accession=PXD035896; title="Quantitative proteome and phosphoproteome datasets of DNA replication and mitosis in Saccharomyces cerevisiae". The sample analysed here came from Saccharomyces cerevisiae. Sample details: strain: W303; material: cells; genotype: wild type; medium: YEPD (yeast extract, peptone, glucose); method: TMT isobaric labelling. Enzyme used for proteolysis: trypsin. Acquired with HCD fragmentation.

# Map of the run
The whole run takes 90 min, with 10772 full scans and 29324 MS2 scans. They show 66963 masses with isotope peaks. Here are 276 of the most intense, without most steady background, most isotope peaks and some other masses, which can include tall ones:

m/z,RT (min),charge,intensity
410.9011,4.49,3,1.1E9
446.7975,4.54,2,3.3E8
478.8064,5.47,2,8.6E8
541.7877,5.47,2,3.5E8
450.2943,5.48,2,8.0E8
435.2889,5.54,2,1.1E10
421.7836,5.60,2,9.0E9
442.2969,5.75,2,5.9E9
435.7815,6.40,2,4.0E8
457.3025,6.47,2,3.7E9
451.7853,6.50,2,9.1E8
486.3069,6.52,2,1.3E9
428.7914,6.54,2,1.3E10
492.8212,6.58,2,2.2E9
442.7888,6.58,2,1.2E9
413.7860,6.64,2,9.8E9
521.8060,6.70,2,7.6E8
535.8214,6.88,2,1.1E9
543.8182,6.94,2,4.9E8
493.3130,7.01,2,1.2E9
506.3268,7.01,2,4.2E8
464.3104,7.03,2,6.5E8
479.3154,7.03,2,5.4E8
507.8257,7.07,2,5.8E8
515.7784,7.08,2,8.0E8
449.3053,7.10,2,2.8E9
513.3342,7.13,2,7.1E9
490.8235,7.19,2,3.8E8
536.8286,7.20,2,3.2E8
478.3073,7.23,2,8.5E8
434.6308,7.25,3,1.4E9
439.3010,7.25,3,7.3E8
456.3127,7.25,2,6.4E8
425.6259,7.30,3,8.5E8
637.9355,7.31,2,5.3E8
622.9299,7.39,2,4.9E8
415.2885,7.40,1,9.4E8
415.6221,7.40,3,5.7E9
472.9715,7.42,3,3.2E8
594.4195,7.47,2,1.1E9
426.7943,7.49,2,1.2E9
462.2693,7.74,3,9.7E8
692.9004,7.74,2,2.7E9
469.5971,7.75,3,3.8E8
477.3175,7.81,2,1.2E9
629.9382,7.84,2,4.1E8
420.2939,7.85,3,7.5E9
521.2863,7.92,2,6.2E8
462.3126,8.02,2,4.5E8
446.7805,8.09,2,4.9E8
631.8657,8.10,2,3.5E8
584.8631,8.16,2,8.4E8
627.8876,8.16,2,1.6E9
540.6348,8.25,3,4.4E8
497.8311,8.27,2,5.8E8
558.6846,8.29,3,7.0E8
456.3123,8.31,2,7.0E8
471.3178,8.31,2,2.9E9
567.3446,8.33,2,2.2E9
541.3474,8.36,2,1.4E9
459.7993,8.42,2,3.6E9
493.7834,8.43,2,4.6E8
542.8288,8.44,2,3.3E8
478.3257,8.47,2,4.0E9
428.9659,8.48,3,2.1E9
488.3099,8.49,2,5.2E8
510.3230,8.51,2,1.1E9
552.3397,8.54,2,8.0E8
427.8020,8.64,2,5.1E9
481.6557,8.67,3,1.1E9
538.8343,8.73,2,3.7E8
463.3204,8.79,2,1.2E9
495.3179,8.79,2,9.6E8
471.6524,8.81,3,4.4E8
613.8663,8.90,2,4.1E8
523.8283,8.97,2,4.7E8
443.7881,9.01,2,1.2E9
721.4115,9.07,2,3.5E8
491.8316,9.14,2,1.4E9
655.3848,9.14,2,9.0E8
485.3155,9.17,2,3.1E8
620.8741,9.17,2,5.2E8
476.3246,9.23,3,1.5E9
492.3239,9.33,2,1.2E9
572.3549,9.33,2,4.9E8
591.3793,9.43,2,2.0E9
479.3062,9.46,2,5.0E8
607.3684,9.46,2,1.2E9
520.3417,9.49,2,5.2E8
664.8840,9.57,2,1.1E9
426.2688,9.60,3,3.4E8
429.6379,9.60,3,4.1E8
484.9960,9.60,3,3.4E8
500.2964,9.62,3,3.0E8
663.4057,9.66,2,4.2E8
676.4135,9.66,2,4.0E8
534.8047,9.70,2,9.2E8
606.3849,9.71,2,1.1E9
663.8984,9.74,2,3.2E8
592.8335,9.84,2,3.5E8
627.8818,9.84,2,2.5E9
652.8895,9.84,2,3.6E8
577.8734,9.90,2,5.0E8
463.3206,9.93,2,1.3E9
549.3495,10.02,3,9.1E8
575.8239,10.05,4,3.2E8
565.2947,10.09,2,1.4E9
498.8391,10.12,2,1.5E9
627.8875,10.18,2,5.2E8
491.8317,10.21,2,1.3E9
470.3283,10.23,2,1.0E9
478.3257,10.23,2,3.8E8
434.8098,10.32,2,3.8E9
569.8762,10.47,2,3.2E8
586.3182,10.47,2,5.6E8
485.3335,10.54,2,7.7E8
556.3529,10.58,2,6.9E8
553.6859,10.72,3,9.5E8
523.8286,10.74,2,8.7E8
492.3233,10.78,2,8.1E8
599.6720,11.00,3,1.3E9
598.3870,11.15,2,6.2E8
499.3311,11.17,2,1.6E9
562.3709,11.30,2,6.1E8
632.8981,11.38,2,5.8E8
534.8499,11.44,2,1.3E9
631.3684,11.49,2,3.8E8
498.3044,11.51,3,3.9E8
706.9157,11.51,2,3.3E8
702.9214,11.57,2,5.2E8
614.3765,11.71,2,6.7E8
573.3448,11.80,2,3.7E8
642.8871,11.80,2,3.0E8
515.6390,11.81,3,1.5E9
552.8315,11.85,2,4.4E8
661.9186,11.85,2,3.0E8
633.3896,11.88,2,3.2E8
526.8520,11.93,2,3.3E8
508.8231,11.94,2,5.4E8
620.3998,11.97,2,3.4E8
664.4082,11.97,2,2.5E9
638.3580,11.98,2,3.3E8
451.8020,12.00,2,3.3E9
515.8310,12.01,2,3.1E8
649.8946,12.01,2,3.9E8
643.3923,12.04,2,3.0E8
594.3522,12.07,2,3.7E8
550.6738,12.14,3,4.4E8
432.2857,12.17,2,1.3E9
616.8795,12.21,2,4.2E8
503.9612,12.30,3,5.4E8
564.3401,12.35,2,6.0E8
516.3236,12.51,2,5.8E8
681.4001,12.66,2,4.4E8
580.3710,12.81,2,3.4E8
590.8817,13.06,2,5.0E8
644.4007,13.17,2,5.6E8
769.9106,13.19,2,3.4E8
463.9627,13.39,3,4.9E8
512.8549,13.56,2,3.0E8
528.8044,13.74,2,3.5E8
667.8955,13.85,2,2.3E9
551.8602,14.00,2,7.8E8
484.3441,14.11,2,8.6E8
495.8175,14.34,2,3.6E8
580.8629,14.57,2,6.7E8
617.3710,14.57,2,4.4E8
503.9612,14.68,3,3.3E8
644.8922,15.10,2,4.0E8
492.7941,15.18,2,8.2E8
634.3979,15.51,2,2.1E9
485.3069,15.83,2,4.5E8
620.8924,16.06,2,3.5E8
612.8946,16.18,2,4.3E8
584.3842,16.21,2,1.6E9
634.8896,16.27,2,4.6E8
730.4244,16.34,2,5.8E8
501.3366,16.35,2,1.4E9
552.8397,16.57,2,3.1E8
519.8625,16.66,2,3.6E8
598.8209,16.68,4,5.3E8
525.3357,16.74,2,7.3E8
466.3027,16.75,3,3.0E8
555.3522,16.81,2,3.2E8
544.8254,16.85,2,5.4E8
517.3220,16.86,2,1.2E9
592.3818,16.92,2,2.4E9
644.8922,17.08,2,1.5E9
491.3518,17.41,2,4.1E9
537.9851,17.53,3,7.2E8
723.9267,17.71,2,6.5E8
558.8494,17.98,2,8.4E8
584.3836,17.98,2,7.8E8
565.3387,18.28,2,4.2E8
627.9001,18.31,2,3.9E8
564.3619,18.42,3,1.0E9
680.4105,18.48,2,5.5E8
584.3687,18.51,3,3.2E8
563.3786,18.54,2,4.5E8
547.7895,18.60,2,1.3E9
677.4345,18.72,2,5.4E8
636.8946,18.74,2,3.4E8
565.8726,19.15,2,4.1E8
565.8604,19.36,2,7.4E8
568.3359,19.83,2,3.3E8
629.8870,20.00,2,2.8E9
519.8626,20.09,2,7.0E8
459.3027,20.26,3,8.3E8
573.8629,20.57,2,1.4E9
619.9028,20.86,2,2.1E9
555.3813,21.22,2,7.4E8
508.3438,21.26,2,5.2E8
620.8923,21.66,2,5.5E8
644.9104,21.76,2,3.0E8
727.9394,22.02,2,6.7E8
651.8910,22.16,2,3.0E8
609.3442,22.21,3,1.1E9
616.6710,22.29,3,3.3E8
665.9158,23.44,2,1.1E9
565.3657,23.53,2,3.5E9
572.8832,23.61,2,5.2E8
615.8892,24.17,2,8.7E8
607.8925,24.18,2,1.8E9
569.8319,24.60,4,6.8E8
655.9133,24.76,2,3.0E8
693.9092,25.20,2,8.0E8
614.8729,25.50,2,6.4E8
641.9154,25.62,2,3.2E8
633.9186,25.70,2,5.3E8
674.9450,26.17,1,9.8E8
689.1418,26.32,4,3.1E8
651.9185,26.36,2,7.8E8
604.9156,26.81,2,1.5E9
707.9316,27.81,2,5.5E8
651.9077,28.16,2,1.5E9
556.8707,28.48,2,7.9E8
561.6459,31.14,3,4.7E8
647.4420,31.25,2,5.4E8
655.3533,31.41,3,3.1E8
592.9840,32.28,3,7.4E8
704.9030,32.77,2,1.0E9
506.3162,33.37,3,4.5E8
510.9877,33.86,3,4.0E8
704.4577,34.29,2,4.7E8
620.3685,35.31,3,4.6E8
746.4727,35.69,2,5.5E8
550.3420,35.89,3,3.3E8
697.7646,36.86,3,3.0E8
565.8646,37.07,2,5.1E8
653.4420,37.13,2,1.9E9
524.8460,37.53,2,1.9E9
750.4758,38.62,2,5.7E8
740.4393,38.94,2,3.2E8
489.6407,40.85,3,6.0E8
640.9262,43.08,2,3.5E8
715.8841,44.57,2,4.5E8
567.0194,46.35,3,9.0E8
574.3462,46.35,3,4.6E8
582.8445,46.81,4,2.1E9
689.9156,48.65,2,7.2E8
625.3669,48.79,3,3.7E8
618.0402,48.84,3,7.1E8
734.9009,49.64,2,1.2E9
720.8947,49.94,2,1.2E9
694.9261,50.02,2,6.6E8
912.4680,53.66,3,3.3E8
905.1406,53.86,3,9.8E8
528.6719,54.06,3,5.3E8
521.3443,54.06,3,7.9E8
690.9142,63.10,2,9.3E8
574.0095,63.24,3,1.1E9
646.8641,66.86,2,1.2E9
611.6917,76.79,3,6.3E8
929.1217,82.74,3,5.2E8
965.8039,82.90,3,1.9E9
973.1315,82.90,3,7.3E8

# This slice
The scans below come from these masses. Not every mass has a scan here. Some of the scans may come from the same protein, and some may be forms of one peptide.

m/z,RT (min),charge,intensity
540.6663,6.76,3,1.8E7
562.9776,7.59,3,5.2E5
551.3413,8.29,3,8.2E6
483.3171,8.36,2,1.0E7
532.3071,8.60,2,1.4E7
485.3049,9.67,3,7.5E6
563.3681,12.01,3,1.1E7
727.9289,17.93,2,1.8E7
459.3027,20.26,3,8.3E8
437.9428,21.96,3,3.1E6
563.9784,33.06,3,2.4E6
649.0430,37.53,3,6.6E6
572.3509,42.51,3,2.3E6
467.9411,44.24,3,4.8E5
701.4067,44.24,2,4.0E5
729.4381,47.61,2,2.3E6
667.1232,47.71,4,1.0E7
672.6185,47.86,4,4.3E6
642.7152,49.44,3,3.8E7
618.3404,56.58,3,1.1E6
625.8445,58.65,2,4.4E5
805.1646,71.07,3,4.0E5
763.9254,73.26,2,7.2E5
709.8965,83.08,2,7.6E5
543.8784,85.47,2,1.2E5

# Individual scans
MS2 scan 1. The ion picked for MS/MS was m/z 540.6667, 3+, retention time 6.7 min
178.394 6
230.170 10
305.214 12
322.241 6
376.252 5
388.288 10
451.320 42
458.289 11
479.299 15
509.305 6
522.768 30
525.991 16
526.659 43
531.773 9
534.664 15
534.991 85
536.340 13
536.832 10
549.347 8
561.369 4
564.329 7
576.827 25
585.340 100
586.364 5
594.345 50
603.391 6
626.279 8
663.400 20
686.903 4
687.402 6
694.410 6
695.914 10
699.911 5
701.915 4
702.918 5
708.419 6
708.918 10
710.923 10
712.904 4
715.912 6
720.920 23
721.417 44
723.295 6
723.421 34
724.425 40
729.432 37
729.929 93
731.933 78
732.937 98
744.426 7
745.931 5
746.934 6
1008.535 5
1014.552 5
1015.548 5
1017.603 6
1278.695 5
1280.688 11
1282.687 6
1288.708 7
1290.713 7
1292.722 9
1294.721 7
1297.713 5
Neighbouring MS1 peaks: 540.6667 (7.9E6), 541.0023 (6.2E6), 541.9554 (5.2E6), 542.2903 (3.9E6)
First choice: (tmtpro)-AARPTRPDK(tmtpro)
Chance of being right: 90%
Runners-up: none in contention
Ion assignments: intact tag at 305.214; b1 at 376.252; y1 at 451.320; b6²⁺ at 479.299; y6²⁺ at 509.305; p-H2O³⁺ at 534.664; p-NH3³⁺ at 534.991; b8-NH3²⁺ at 576.827; b8²⁺ at 585.340; b3-NH3 at 586.364; b3 at 603.391; y3 at 663.400; y6 at 1017.603

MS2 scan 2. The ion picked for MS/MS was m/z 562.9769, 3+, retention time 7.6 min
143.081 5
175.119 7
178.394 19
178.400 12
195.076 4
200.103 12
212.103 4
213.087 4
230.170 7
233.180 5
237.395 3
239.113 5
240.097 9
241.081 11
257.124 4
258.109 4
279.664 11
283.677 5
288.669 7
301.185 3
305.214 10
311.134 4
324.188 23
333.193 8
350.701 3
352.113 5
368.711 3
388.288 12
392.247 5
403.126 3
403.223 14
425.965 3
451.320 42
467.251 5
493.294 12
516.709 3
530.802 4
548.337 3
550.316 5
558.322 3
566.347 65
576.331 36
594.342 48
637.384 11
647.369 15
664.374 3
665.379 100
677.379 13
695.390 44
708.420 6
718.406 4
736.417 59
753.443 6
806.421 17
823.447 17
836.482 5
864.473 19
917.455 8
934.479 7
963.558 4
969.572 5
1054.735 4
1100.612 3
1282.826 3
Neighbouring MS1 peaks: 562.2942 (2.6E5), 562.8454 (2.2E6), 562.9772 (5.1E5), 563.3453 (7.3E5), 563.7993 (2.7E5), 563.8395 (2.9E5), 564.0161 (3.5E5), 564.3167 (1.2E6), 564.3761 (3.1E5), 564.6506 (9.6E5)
First choice: (tmtpro)-STTAAQQEDK(tmtpro)
Chance of being right: 99%
Runners-up: none in contention
Ion assignments: internal-AA at 143.081; internal-AQ at 200.103; internal-QE-H2O at 240.097; internal-QQ at 257.124; internal-QE at 258.109; y2²⁺ at 283.677; intact tag at 305.214; b1 at 392.247; y4-H2O²⁺ at 403.223; y1 at 451.320; y5-H2O²⁺ at 467.251; b2 at 493.294; y2-H2O at 548.337; y2 at 566.347; b3-H2O at 576.331; b3 at 594.342; a4 at 637.384; b4-H2O at 647.369; b4 at 665.379; y3-H2O at 677.379; y3 at 695.390; a5 at 708.420; b5-H2O at 718.406; b5 at 736.417; y4-NH3 at 806.421; y4 at 823.447; a6 at 836.482; b6 at 864.473; y5-NH3 at 934.479

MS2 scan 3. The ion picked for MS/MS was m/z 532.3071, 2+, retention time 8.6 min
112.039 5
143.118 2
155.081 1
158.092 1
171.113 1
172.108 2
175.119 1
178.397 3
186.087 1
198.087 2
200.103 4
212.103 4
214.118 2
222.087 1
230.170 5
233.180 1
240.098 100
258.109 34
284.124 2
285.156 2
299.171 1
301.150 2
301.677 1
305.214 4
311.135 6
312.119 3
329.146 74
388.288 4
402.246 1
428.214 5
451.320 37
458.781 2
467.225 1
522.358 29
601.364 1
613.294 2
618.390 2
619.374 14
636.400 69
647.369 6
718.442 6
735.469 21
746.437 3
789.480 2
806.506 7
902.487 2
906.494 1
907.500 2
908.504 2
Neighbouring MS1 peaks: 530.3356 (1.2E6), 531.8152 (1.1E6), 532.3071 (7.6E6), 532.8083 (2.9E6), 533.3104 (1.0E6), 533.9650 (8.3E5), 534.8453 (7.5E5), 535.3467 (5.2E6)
First choice: (ac)-SQAVNAK(tmtpro)
Chance of being right: 99%
Runners-up: none in contention
Ion assignments: internal-AV-CO at 143.118; internal-NA-CO at 158.092; internal-AV at 171.113; internal-QA-CO at 172.108; internal-NA at 186.087; internal-QA at 200.103; internal-VN at 214.118; b2-H2O at 240.098; b2 at 258.109; internal-AVN at 285.156; internal-QAV at 299.171; a3 at 301.150; intact tag at 305.214; b3-H2O at 311.135; b3-NH3 at 312.119; b3 at 329.146; b4 at 428.214; y1 at 451.320; y2 at 522.358; b6 at 613.294; y3-H2O at 618.390; y3-NH3 at 619.374; y3 at 636.400; y4-NH3 at 718.442; y4 at 735.469; y5-NH3 at 789.480; y5 at 806.506

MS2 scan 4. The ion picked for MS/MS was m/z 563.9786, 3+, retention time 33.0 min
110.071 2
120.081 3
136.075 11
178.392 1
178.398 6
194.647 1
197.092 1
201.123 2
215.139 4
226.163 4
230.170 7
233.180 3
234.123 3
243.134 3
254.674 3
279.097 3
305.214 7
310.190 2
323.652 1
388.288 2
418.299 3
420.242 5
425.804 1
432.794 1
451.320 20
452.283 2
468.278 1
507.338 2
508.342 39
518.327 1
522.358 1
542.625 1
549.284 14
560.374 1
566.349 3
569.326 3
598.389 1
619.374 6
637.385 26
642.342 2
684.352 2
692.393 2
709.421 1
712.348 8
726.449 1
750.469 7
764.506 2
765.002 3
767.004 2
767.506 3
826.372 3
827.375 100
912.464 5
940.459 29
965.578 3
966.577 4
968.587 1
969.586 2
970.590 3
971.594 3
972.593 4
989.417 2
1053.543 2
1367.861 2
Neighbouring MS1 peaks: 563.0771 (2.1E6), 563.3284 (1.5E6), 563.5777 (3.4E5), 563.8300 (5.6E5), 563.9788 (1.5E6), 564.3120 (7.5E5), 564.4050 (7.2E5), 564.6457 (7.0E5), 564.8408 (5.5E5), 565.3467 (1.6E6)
First choice: (tmtpro)-DEYDILEGK(tmtpro)
Chance of being right: 99%
Runners-up: none in contention
Ion assignments: immonium Y at 136.075; internal-LE-CO at 215.139; y1²⁺ at 226.163; internal-LE at 243.134; y2²⁺ at 254.674; internal-YD at 279.097; intact tag at 305.214; y3-H2O²⁺ at 310.190; b1 at 420.242; y1 at 451.320; y2 at 508.342; b2 at 549.284; y3-H2O at 619.374; y3 at 637.385; a3 at 684.352; b3 at 712.348; y4 at 750.469; b4 at 827.375; a5 at 912.464; b5 at 940.459; b6 at 1053.543

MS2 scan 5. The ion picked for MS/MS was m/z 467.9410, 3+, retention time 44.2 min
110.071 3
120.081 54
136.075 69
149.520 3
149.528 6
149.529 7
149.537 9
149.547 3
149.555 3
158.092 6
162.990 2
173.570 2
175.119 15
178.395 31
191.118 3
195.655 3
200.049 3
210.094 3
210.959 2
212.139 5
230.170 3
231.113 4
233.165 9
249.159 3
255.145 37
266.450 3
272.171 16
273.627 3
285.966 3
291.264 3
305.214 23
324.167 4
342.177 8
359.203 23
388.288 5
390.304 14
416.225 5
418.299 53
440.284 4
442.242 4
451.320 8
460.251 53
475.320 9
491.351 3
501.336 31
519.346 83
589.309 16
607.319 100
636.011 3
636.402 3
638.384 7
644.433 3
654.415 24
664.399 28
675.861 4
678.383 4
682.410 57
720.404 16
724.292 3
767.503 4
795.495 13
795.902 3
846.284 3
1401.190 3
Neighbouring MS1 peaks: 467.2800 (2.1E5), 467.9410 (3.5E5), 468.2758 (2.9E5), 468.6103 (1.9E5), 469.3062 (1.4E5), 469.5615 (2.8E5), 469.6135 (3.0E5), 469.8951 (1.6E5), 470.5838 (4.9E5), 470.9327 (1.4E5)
First choice: (tmtpro)-ITYIFTSPR
Chance of being right: 99%
Runners-up: none in contention
Ion assignments: immonium F at 120.081; immonium Y at 136.075; y1-NH3 at 158.092; y1 at 175.119; y2-NH3 at 255.145; y2 at 272.171; intact tag at 305.214; y3-NH3 at 342.177; y3 at 359.203; a1 at 390.304; b1 at 418.299; y7²⁺ at 442.242; y4 at 460.251; a2 at 491.351; b2-H2O at 501.336; b2 at 519.346; y5-H2O at 589.309; y5 at 607.319; a3 at 654.415; b3-H2O at 664.399; b3 at 682.410; y6 at 720.404; a4 at 767.503; b4 at 795.495

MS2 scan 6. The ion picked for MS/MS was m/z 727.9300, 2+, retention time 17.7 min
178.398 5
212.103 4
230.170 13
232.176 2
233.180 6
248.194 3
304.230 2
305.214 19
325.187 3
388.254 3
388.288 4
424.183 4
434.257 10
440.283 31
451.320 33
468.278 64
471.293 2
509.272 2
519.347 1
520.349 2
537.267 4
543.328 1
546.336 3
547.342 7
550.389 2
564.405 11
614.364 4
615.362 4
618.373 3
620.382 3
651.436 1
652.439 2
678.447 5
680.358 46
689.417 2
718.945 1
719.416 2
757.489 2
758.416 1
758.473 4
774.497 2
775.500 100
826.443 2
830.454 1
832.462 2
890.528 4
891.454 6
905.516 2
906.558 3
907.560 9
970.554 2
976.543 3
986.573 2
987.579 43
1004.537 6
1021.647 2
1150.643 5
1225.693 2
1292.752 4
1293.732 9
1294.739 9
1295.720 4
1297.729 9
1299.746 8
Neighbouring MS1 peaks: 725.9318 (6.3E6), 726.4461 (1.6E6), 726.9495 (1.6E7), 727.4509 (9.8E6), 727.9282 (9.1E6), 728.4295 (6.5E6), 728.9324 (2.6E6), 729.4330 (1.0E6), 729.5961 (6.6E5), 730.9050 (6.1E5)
First choice: (tmtpro)-YPDPNIK(tmtpro)
Chance of being right: 99%
Runners-up: none in contention
Ion assignments: internal-PN at 212.103; intact tag at 305.214; internal-PNI at 325.187; y4²⁺ at 388.254; internal-PDPN at 424.183; a1 at 440.283; y1 at 451.320; b1 at 468.278; internal-PDPNI at 537.267; y2 at 564.405; y3 at 678.447; b3 at 680.358; p-NH3²⁺ at 719.416; y4-H2O at 757.489; y4-NH3 at 758.473; y4 at 775.500; y5 at 890.528; b5 at 891.454; y6-NH3 at 970.554; a6 at 976.543; y6 at 987.579; b6 at 1004.537

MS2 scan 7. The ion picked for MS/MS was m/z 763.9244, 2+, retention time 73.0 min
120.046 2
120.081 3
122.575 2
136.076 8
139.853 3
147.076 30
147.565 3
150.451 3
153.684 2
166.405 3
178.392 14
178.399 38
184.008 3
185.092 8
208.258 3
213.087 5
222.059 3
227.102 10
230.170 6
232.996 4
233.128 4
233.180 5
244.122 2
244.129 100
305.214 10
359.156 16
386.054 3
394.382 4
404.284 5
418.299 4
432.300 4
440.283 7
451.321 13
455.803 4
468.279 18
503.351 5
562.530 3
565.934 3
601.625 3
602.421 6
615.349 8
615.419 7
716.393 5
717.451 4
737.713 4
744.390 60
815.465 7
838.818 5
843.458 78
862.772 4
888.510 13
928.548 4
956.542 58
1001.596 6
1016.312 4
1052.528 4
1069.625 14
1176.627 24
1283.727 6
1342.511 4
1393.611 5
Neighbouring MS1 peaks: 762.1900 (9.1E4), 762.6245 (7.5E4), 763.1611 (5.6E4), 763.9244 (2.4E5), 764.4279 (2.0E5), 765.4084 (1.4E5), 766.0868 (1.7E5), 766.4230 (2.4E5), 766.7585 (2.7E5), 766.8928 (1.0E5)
First choice: (tmtpro)-YFEVILVDPQ
Chance of being right: 99%
Runners-up: none in contention
Ion assignments: immonium F at 120.081; immonium Y at 136.076; y1 at 147.076; internal-DP-CO at 185.092; internal-DP at 213.087; y2-NH3 at 227.102; y2 at 244.129; intact tag at 305.214; y3 at 359.156; a1 at 440.283; b1 at 468.279; b2 at 615.349; a3 at 716.393; b3 at 744.390; a4 at 815.465; b4 at 843.458; a5 at 928.548; b5 at 956.542; b6 at 1069.625; b8 at 1283.727

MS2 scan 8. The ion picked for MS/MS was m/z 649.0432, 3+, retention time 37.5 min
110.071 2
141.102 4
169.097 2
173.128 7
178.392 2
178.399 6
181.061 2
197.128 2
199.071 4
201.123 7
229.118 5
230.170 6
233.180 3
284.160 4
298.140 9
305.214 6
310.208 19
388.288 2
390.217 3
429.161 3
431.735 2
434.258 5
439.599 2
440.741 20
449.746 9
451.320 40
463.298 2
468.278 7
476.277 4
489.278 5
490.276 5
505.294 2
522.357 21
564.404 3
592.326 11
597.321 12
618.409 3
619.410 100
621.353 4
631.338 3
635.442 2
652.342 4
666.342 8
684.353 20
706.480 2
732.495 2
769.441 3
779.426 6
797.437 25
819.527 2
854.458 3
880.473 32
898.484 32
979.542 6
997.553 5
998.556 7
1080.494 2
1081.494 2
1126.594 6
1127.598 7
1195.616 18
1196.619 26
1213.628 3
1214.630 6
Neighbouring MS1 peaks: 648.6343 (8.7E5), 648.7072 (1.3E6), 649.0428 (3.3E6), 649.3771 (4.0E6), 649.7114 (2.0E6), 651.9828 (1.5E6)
First choice: (tmtpro)-YESLTVESIPAK(tmtpro)
Chance of being right: 99%
Runners-up: none in contention
Ion assignments: internal-PA-CO at 141.102; internal-PA at 169.097; internal-SL-CO at 173.128; internal-SL at 201.123; internal-VE at 229.118; intact tag at 305.214; y3²⁺ at 310.208; y1 at 451.320; b1 at 468.278; y2 at 522.357; b2 at 597.321; y3 at 619.410; b3-H2O at 666.342; b3 at 684.353; y4 at 732.495; a4 at 769.441; b4-H2O at 779.426; b4 at 797.437; y5 at 819.527; b5-H2O at 880.473; b5 at 898.484; b6-H2O at 979.542; b6 at 997.553; b7 at 1126.594; b7 iso1 at 1127.598; b8-H2O at 1195.616; b8 at 1213.628

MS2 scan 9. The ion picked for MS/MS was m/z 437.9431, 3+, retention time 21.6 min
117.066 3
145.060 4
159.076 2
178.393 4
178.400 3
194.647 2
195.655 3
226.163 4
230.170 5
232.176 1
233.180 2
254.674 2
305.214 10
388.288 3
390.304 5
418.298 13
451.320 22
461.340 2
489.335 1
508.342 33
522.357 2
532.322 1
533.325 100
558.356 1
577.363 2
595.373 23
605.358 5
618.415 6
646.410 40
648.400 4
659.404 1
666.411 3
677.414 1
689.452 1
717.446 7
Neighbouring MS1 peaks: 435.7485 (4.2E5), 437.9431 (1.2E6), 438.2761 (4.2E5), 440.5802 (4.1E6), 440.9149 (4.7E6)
First choice: (tmtpro)-IDLASGK(tmtpro)
Chance of being right: 98%
Runners-up: none in contention
Ion assignments: internal-SG-CO at 117.066; internal-SG at 145.060; internal-AS at 159.076; y1²⁺ at 226.163; y2²⁺ at 254.674; intact tag at 305.214; a1 at 390.304; b1 at 418.298; y1 at 451.320; y2 at 508.342; b2 at 533.325; y3-H2O at 577.363; y3 at 595.373; a3 at 618.415; b3 at 646.410; y4-H2O at 648.400; y4 at 666.411; a4 at 689.452; b4 at 717.446

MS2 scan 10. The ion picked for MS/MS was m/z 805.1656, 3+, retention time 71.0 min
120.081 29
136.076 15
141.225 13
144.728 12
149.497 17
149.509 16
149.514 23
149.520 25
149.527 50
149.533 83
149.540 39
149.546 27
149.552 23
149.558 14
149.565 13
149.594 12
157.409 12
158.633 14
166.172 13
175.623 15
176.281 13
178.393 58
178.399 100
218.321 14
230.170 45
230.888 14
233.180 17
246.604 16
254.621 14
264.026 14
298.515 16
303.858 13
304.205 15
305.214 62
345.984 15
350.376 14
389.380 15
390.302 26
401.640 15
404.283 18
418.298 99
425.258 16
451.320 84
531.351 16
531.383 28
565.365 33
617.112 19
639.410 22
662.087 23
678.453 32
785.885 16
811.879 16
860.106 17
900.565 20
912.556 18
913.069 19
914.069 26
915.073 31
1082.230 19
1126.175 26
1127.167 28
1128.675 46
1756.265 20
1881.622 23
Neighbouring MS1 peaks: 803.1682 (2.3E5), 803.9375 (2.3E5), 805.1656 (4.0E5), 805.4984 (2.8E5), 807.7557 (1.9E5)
First choice: no peptide assigned

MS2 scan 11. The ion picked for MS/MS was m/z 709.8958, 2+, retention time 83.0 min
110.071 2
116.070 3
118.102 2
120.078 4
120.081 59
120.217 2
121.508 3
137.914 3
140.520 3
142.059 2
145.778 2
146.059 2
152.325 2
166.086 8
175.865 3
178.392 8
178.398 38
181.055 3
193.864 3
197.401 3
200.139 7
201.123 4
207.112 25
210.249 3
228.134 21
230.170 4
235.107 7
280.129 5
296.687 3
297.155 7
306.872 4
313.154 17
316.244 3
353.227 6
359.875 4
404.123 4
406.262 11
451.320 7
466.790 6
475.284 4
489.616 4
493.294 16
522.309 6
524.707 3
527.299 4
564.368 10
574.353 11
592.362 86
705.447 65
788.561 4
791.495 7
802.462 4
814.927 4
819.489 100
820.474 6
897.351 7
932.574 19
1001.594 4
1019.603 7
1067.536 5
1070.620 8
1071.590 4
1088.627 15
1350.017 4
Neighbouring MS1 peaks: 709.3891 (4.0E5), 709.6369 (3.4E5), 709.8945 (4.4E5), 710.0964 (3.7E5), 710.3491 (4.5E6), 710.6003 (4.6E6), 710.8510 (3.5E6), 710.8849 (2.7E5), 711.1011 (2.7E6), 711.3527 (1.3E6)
First choice: (tmtpro)-TSVLNLSSFF
Chance of being right: 99%
Runners-up: none in contention
Ion assignments: immonium F at 120.081; y1 at 166.086; internal-LN-CO at 200.139; internal-LS at 201.123; internal-SF-CO at 207.112; internal-LN at 228.134; internal-SF at 235.107; y2 at 313.154; b1 at 406.262; b2-H2O at 475.284; b2 at 493.294; a3 at 564.368; b3-H2O at 574.353; b3 at 592.362; b4 at 705.447; a5 at 791.495; b5-NH3 at 802.462; b5 at 819.489; b6 at 932.574; b7-H2O at 1001.594; b7 at 1019.603; b8-H2O at 1088.627

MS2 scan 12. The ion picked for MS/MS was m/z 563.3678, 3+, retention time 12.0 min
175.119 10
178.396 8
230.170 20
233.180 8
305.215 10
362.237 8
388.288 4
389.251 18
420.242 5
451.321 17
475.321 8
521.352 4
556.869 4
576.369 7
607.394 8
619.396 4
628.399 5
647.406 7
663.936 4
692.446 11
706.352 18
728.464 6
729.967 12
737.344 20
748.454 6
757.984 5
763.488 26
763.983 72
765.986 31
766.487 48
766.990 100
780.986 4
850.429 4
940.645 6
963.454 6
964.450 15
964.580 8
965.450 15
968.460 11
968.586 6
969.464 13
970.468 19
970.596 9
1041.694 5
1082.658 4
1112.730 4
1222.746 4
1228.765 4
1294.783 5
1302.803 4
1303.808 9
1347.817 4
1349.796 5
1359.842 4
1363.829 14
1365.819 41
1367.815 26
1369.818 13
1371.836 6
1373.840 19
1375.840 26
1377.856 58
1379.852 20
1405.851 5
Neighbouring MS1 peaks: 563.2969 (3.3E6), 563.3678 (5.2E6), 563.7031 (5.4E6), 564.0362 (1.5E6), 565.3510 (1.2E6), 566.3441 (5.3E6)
First choice: (tmtpro)-GLTATGK(tmtpro)K(tmtpro)
Chance of being right: 90%
Runners-up: none in contention
Ion assignments: intact tag at 305.215; b1 at 362.237; y1 at 451.321; b2 at 475.321; y4²⁺ at 521.352; y5²⁺ at 556.869; b3 at 576.369; y6²⁺ at 607.394; b7²⁺ at 619.396; b4 at 647.406; y7²⁺ at 663.936; b5 at 748.454; y3 at 940.645; y4 at 1041.694; y5 at 1112.730

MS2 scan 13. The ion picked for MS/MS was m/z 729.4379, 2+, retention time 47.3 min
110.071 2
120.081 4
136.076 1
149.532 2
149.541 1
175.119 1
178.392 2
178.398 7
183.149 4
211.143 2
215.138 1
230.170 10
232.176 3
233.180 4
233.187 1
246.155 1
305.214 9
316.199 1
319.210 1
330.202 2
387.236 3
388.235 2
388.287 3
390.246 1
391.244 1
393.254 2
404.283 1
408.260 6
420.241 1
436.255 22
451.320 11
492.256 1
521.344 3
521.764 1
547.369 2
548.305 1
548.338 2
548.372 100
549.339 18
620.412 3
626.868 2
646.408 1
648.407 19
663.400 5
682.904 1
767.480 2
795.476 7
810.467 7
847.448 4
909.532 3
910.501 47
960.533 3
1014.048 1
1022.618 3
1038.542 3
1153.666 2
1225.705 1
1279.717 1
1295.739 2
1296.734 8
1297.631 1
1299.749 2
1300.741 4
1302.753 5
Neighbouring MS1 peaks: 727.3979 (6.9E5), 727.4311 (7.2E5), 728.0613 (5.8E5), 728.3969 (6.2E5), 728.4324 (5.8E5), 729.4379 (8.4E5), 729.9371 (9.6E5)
First choice: (tmtpro)-MLVFDPK(tmtpro)
Chance of being right: 99%
Runners-up: none in contention
Ion assignments: immonium F at 120.081; intact tag at 305.214; a1 at 408.260; b1 at 436.255; y1 at 451.320; a2 at 521.344; y2 at 548.372; b2 at 549.339; a3 at 620.412; b3 at 648.407; y3 at 663.400; a4 at 767.480; b4 at 795.476; y4 at 810.467; y5 at 909.532; b5 at 910.501; y6 at 1022.618

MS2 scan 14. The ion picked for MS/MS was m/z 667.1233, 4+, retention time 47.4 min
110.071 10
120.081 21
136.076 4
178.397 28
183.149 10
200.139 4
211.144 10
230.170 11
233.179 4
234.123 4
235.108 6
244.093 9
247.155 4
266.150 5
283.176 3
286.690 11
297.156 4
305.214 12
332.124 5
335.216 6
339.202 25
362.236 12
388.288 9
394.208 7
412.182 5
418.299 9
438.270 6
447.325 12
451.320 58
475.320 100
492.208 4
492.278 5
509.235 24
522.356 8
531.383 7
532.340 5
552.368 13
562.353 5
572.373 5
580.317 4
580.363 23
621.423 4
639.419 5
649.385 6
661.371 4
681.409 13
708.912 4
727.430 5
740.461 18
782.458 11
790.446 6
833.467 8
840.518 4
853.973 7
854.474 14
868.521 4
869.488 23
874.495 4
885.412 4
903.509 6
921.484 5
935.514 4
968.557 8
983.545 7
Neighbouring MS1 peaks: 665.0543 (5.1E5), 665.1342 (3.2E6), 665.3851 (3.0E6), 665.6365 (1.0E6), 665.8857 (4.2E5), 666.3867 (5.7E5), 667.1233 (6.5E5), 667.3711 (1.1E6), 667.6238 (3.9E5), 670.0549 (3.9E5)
First choice: (tmtpro)-GLPPAQDFSAAPIQVSTTEK(tmtpro)
Chance of being right: 99%
Runners-up: none in contention
Ion assignments: immonium F at 120.081; internal-LP-CO at 183.149; internal-LP at 211.144; internal-FS at 235.108; internal-QD at 244.093; internal-PPA at 266.150; internal-PAQ at 297.156; intact tag at 305.214; internal-PIQ at 339.202; b1 at 362.236; internal-PPAQ at 394.208; internal-PAQD at 412.182; internal-PIQV at 438.270; a2 at 447.325; y1 at 451.320; b2 at 475.320; internal-PPAQD at 509.235; y2-H2O at 562.353; b3 at 572.373; y2 at 580.363; y3 at 681.409; b5 at 740.461; y4 at 782.458; b6 at 868.521; y5 at 869.488; y6 at 968.557; b7 at 983.545

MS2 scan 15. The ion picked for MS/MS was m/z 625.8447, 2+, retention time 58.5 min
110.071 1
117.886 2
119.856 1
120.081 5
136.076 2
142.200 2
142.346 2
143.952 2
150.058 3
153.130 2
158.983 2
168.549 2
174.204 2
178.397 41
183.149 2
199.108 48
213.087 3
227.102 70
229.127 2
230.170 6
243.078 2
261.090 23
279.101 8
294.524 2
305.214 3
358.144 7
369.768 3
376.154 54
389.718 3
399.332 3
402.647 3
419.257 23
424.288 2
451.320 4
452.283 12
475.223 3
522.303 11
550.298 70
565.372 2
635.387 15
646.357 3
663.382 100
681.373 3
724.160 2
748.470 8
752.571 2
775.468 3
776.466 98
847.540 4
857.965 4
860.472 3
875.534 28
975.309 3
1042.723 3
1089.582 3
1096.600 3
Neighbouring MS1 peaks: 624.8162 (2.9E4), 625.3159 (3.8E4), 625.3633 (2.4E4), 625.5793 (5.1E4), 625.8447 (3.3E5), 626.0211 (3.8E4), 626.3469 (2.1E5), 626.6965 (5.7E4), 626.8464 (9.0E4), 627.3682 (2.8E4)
First choice: (tmtpro)-NMIIVPEM
Chance of being right: 99%
Runners-up: none in contention
Ion assignments: y1 at 150.058; internal-PE-CO at 199.108; internal-PE at 227.102; y2-H2O at 261.090; y2 at 279.101; intact tag at 305.214; y3-H2O at 358.144; y3 at 376.154; b1 at 419.257; y4 at 475.223; a2 at 522.303; b2 at 550.298; a3 at 635.387; b3-NH3 at 646.357; b3 at 663.382; a4 at 748.470; b4 at 776.466; a5 at 847.540; b5 at 875.534

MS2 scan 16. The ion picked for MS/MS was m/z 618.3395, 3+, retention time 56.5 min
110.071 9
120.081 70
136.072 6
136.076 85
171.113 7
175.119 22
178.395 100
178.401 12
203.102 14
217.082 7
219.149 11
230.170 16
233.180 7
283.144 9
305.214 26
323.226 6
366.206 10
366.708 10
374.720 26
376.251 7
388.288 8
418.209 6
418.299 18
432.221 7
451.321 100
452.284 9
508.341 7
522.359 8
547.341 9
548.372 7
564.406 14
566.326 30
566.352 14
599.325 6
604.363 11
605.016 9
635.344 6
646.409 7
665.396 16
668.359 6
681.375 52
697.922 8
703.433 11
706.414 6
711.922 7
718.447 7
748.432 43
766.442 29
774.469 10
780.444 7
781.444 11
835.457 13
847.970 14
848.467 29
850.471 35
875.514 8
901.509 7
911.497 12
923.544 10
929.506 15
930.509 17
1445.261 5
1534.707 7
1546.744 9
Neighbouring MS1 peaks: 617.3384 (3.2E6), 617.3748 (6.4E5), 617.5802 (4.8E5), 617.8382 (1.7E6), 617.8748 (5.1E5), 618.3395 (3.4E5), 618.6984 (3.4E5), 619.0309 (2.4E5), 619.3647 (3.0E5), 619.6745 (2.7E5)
First choice: unknown

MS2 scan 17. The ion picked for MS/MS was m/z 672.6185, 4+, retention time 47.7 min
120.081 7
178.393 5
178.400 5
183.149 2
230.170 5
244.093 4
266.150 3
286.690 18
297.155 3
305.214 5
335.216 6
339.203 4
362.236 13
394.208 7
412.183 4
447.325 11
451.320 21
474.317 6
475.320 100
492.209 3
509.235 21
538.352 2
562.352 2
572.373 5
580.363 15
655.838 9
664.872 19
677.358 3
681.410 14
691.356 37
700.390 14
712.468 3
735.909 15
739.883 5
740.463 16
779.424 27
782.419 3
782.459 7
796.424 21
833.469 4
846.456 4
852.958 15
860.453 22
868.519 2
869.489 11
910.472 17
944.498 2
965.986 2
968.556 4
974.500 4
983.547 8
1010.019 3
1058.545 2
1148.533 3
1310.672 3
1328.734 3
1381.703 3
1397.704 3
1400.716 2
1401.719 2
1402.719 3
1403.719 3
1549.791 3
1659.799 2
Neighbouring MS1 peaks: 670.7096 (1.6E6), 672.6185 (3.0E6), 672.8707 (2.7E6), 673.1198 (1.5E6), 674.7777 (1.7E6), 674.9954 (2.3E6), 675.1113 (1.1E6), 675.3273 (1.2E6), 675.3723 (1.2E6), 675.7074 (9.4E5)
First choice: no reliable match

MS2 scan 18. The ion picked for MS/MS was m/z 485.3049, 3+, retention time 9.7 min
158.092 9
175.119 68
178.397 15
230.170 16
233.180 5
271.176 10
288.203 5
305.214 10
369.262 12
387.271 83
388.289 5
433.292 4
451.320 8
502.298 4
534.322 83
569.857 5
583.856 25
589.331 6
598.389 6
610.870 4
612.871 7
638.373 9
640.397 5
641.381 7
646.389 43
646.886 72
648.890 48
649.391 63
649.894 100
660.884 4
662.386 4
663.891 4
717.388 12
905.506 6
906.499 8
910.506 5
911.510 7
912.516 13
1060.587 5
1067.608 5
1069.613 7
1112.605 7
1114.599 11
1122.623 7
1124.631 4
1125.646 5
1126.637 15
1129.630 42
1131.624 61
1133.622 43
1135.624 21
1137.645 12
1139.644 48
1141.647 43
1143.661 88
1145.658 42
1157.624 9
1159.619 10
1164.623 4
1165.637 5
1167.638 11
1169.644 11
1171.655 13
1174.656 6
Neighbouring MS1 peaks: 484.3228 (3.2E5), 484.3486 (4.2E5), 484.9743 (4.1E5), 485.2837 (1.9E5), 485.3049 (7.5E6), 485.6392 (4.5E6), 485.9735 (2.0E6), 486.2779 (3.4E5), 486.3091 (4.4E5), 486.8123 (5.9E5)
First choice: (tmtpro)-K(tmtpro)QSDVLR
Chance of being right: 99%
Runners-up: none in contention
Ion assignments: y1-NH3 at 158.092; y1 at 175.119; y2-NH3 at 271.176; y2 at 288.203; intact tag at 305.214; b1²⁺ at 369.262; y3 at 387.271; b2²⁺ at 433.292; y4 at 502.298; b4²⁺ at 534.322; b5²⁺ at 583.856; y5 at 589.331; b6²⁺ at 640.397; y6 at 717.388

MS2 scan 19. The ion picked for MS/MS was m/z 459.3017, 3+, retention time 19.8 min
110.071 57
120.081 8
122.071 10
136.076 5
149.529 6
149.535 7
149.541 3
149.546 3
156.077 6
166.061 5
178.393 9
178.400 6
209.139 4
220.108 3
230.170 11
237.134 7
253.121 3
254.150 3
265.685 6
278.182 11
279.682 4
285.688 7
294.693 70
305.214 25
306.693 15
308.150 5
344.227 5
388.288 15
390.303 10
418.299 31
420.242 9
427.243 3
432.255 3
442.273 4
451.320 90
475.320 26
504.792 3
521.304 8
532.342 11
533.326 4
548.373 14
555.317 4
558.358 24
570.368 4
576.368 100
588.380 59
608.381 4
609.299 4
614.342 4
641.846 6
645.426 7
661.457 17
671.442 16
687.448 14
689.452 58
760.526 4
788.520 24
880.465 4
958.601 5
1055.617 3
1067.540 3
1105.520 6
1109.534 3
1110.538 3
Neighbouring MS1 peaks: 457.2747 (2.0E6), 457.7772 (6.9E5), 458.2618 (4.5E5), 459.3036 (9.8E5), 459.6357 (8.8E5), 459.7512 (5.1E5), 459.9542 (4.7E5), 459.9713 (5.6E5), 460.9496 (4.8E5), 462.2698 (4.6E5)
First choice: (tmtpro)-IGTIVHK(tmtpro)
Chance of being right: 99%
Runners-up: none in contention
Ion assignments: immonium H at 110.071; internal-VH-CO at 209.139; internal-VH at 237.134; y2²⁺ at 294.693; intact tag at 305.214; y3²⁺ at 344.227; a1 at 390.303; b1 at 418.299; y1 at 451.320; b2 at 475.320; a3 at 548.373; b3-H2O at 558.358; y2-H2O at 570.368; b3 at 576.368; y2 at 588.380; a4 at 661.457; b4-H2O at 671.442; y3 at 687.448; b4 at 689.452; a5 at 760.526; b5 at 788.520; y6 at 958.601

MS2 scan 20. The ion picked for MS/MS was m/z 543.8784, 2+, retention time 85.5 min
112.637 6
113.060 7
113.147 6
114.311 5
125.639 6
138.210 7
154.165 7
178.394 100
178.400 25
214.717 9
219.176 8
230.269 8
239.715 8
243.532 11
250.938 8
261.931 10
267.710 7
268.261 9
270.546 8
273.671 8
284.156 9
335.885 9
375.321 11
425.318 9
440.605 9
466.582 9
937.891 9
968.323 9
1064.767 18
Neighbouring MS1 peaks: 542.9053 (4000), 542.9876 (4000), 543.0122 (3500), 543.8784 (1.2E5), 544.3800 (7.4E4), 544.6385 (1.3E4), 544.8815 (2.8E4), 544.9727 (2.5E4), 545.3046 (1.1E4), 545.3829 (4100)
First choice: unidentified

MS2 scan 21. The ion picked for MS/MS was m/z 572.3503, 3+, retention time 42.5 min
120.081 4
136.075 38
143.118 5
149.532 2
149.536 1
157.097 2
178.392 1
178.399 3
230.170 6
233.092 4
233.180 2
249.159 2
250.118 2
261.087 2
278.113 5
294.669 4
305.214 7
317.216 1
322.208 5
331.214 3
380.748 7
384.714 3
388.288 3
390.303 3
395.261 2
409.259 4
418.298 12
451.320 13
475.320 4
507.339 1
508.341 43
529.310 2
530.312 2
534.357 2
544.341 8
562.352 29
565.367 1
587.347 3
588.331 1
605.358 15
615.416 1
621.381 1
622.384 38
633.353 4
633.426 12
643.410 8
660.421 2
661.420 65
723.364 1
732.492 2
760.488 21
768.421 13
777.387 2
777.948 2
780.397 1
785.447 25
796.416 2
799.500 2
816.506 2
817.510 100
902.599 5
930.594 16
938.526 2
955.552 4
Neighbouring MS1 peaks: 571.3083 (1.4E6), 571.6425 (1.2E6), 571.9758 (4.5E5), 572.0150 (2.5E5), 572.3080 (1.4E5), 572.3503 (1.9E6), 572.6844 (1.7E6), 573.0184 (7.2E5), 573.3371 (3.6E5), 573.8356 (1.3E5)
First choice: (tmtpro)-IGSVVGIYNGK(tmtpro)
Chance of being right: 99%
Runners-up: none in contention
Ion assignments: immonium Y at 136.075; internal-VG at 157.097; internal-YN-CO at 250.118; internal-YN at 278.113; intact tag at 305.214; y4-NH3²⁺ at 384.714; a1 at 390.303; b1 at 418.298; y1 at 451.320; b2 at 475.320; y2 at 508.341; a3 at 534.357; b3-H2O at 544.341; b3 at 562.352; y3-NH3 at 605.358; y3 at 622.384; a4 at 633.426; b4-H2O at 643.410; b4 at 661.420; a5 at 732.492; b5 at 760.488; y4-NH3 at 768.421; y4 at 785.447; b6-H2O at 799.500; b6 at 817.510; a7 at 902.599; b7 at 930.594; y6-NH3 at 938.526; y6 at 955.552

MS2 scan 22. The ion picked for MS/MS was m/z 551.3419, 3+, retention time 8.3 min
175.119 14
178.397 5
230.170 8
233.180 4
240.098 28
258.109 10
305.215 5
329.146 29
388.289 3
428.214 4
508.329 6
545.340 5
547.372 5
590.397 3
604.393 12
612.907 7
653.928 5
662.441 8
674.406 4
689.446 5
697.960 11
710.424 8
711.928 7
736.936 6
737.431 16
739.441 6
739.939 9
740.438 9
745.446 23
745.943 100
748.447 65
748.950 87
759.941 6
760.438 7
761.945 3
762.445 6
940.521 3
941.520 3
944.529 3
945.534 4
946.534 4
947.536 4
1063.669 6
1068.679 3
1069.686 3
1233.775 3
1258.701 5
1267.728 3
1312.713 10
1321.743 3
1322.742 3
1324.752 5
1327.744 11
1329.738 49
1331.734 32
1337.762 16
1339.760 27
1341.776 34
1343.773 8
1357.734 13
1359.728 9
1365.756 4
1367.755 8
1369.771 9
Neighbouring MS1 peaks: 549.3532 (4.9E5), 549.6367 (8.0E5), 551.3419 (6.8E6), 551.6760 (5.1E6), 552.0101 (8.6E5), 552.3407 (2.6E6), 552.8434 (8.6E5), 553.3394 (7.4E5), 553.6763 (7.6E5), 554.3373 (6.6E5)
Against scan 3, the neutral mass is about 588.40 Da heavier. Recurring here: scan 3's b2, b3 and b4.
First choice: (ac)-SQAVNAK(tmtpro)K(tmtpro)R
Chance of being right: 98%
Runners-up: none in contention
Ion assignments: y1 at 175.119; b2-H2O at 240.098; b2 at 258.109; intact tag at 305.215; b3 at 329.146; b4 at 428.214; y8³⁺ at 508.329; p-H2O³⁺ at 545.340; y4-NH3²⁺ at 547.372; y2-NH3 at 590.397; y5-NH3²⁺ at 604.393; y5²⁺ at 612.907; y6-NH3²⁺ at 653.928; y6²⁺ at 662.441; y7-NH3²⁺ at 689.446; y7²⁺ at 697.960

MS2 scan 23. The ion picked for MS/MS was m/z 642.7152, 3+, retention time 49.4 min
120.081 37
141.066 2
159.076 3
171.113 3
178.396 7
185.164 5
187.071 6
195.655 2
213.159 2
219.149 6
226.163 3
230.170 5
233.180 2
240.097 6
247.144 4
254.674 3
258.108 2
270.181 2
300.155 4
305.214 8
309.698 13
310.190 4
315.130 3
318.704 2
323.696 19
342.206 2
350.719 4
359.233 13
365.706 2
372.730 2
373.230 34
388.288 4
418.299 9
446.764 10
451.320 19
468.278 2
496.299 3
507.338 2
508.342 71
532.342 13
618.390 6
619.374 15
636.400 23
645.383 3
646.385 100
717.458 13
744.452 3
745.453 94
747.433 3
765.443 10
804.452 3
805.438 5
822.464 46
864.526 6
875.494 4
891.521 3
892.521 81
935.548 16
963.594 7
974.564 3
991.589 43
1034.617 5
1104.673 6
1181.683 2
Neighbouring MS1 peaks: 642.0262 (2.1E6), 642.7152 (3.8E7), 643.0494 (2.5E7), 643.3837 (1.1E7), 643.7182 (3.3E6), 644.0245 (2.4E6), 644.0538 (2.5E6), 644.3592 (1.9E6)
First choice: (tmtpro)-LNNVFVIGEQGK(tmtpro)
Chance of being right: 99%
Runners-up: none in contention
Ion assignments: immonium F at 120.081; internal-GE-CO at 159.076; internal-IG at 171.113; internal-VI-CO at 185.164; internal-GE at 187.071; internal-VI at 213.159; internal-VF-CO at 219.149; y1²⁺ at 226.163; internal-EQ-H2O at 240.097; internal-VF at 247.144; y2²⁺ at 254.674; internal-EQ at 258.108; internal-VIG at 270.181; internal-IGE at 300.155; intact tag at 305.214; y3-NH3²⁺ at 310.190; internal-GEQ at 315.130; y3²⁺ at 318.704; b1 at 418.299; y1 at 451.320; y6²⁺ at 468.278; y2 at 508.342; b2 at 532.342; a3 at 618.390; y3-NH3 at 619.374; y3 at 636.400; b3 at 646.385; a4 at 717.458; b4 at 745.453; y4-H2O at 747.433; y4 at 765.443; y5-H2O at 804.452; y5-NH3 at 805.438; y5 at 822.464; a5 at 864.526; b5-NH3 at 875.494; b5 at 892.521; y6 at 935.548; a6 at 963.594; b6-NH3 at 974.564; b6 at 991.589; y7 at 1034.617; b7 at 1104.673; y8 at 1181.683

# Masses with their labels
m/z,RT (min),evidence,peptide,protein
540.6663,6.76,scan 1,(tmtpro)-AARPTRPDK(tmtpro),RPL15A (or a close relative)
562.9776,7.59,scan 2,(tmtpro)-STTAAQQEDK(tmtpro),SWC5
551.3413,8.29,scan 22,(ac)-SQAVNAK(tmtpro)K(tmtpro)R,RPS15
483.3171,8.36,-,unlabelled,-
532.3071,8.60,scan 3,(ac)-SQAVNAK(tmtpro),RPS15
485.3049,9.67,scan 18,(tmtpro)-K(tmtpro)QSDVLR,RPL15A (or a close relative)
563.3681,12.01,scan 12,(tmtpro)-GLTATGK(tmtpro)K(tmtpro),RPL15A (or a close relative)
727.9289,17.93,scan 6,(tmtpro)-YPDPNIK(tmtpro),RPS4B
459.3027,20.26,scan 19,(tmtpro)-IGTIVHK(tmtpro),RPS4B
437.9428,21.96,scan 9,(tmtpro)-IDLASGK(tmtpro),RPS4B
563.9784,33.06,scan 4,(tmtpro)-DEYDILEGK(tmtpro),CUB1
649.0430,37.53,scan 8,(tmtpro)-YESLTVESIPAK(tmtpro),SWC5
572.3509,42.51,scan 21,(tmtpro)-IGSVVGIYNGK(tmtpro),RPS15
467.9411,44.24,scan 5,(tmtpro)-ITYIFTSPR,SHB17
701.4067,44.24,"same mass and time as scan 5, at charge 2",(tmtpro)-ITYIFTSPR,SHB17
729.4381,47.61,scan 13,(tmtpro)-MLVFDPK(tmtpro),HOG1
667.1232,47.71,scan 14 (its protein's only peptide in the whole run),(tmtpro)-GLPPAQDFSAAPIQVSTTEK(tmtpro),RPA14 (rests on one peptide)
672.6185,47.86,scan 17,unlabelled,-
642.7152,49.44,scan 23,(tmtpro)-LNNVFVIGEQGK(tmtpro),RPS4B
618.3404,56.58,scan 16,unlabelled,-
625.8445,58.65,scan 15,(tmtpro)-NMIIVPEM,RPS15
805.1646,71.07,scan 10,unlabelled,-
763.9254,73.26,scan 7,(tmtpro)-YFEVILVDPQ,RPL15A (or a close relative)
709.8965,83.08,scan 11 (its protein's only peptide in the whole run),(tmtpro)-TSVLNLSSFF,UTP22 (rests on one peptide)
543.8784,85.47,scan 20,unlabelled,-

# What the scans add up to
- Scans 1, 7, 12 and 18: 4 peptides of Large ribosomal subunit protein eL15A (RPL15A, P05748). These scans cover residues 14-20, 39-47, 129-138 and 163-170 of its 204 residues. Each could also come from a close relative.
- Scans 2 and 8: 2 peptides of SWR1-complex protein 5 (SWC5, P38326). These scans cover residues 96-107 and 142-151 of its 303 residues.
- Scans 3, 15, 21 and 22: 4 peptides of Small ribosomal subunit protein uS19 (RPS15, Q01855). These scans cover residues 2-10 and 82-100 of its 142 residues.
- Scans 6, 9, 19 and 23: 4 peptides of Small ribosomal subunit protein eS4B (RPS4B, P0CX36). These scans cover residues 149-155, 162-168, 192-198 and 222-233 of its 261 residues.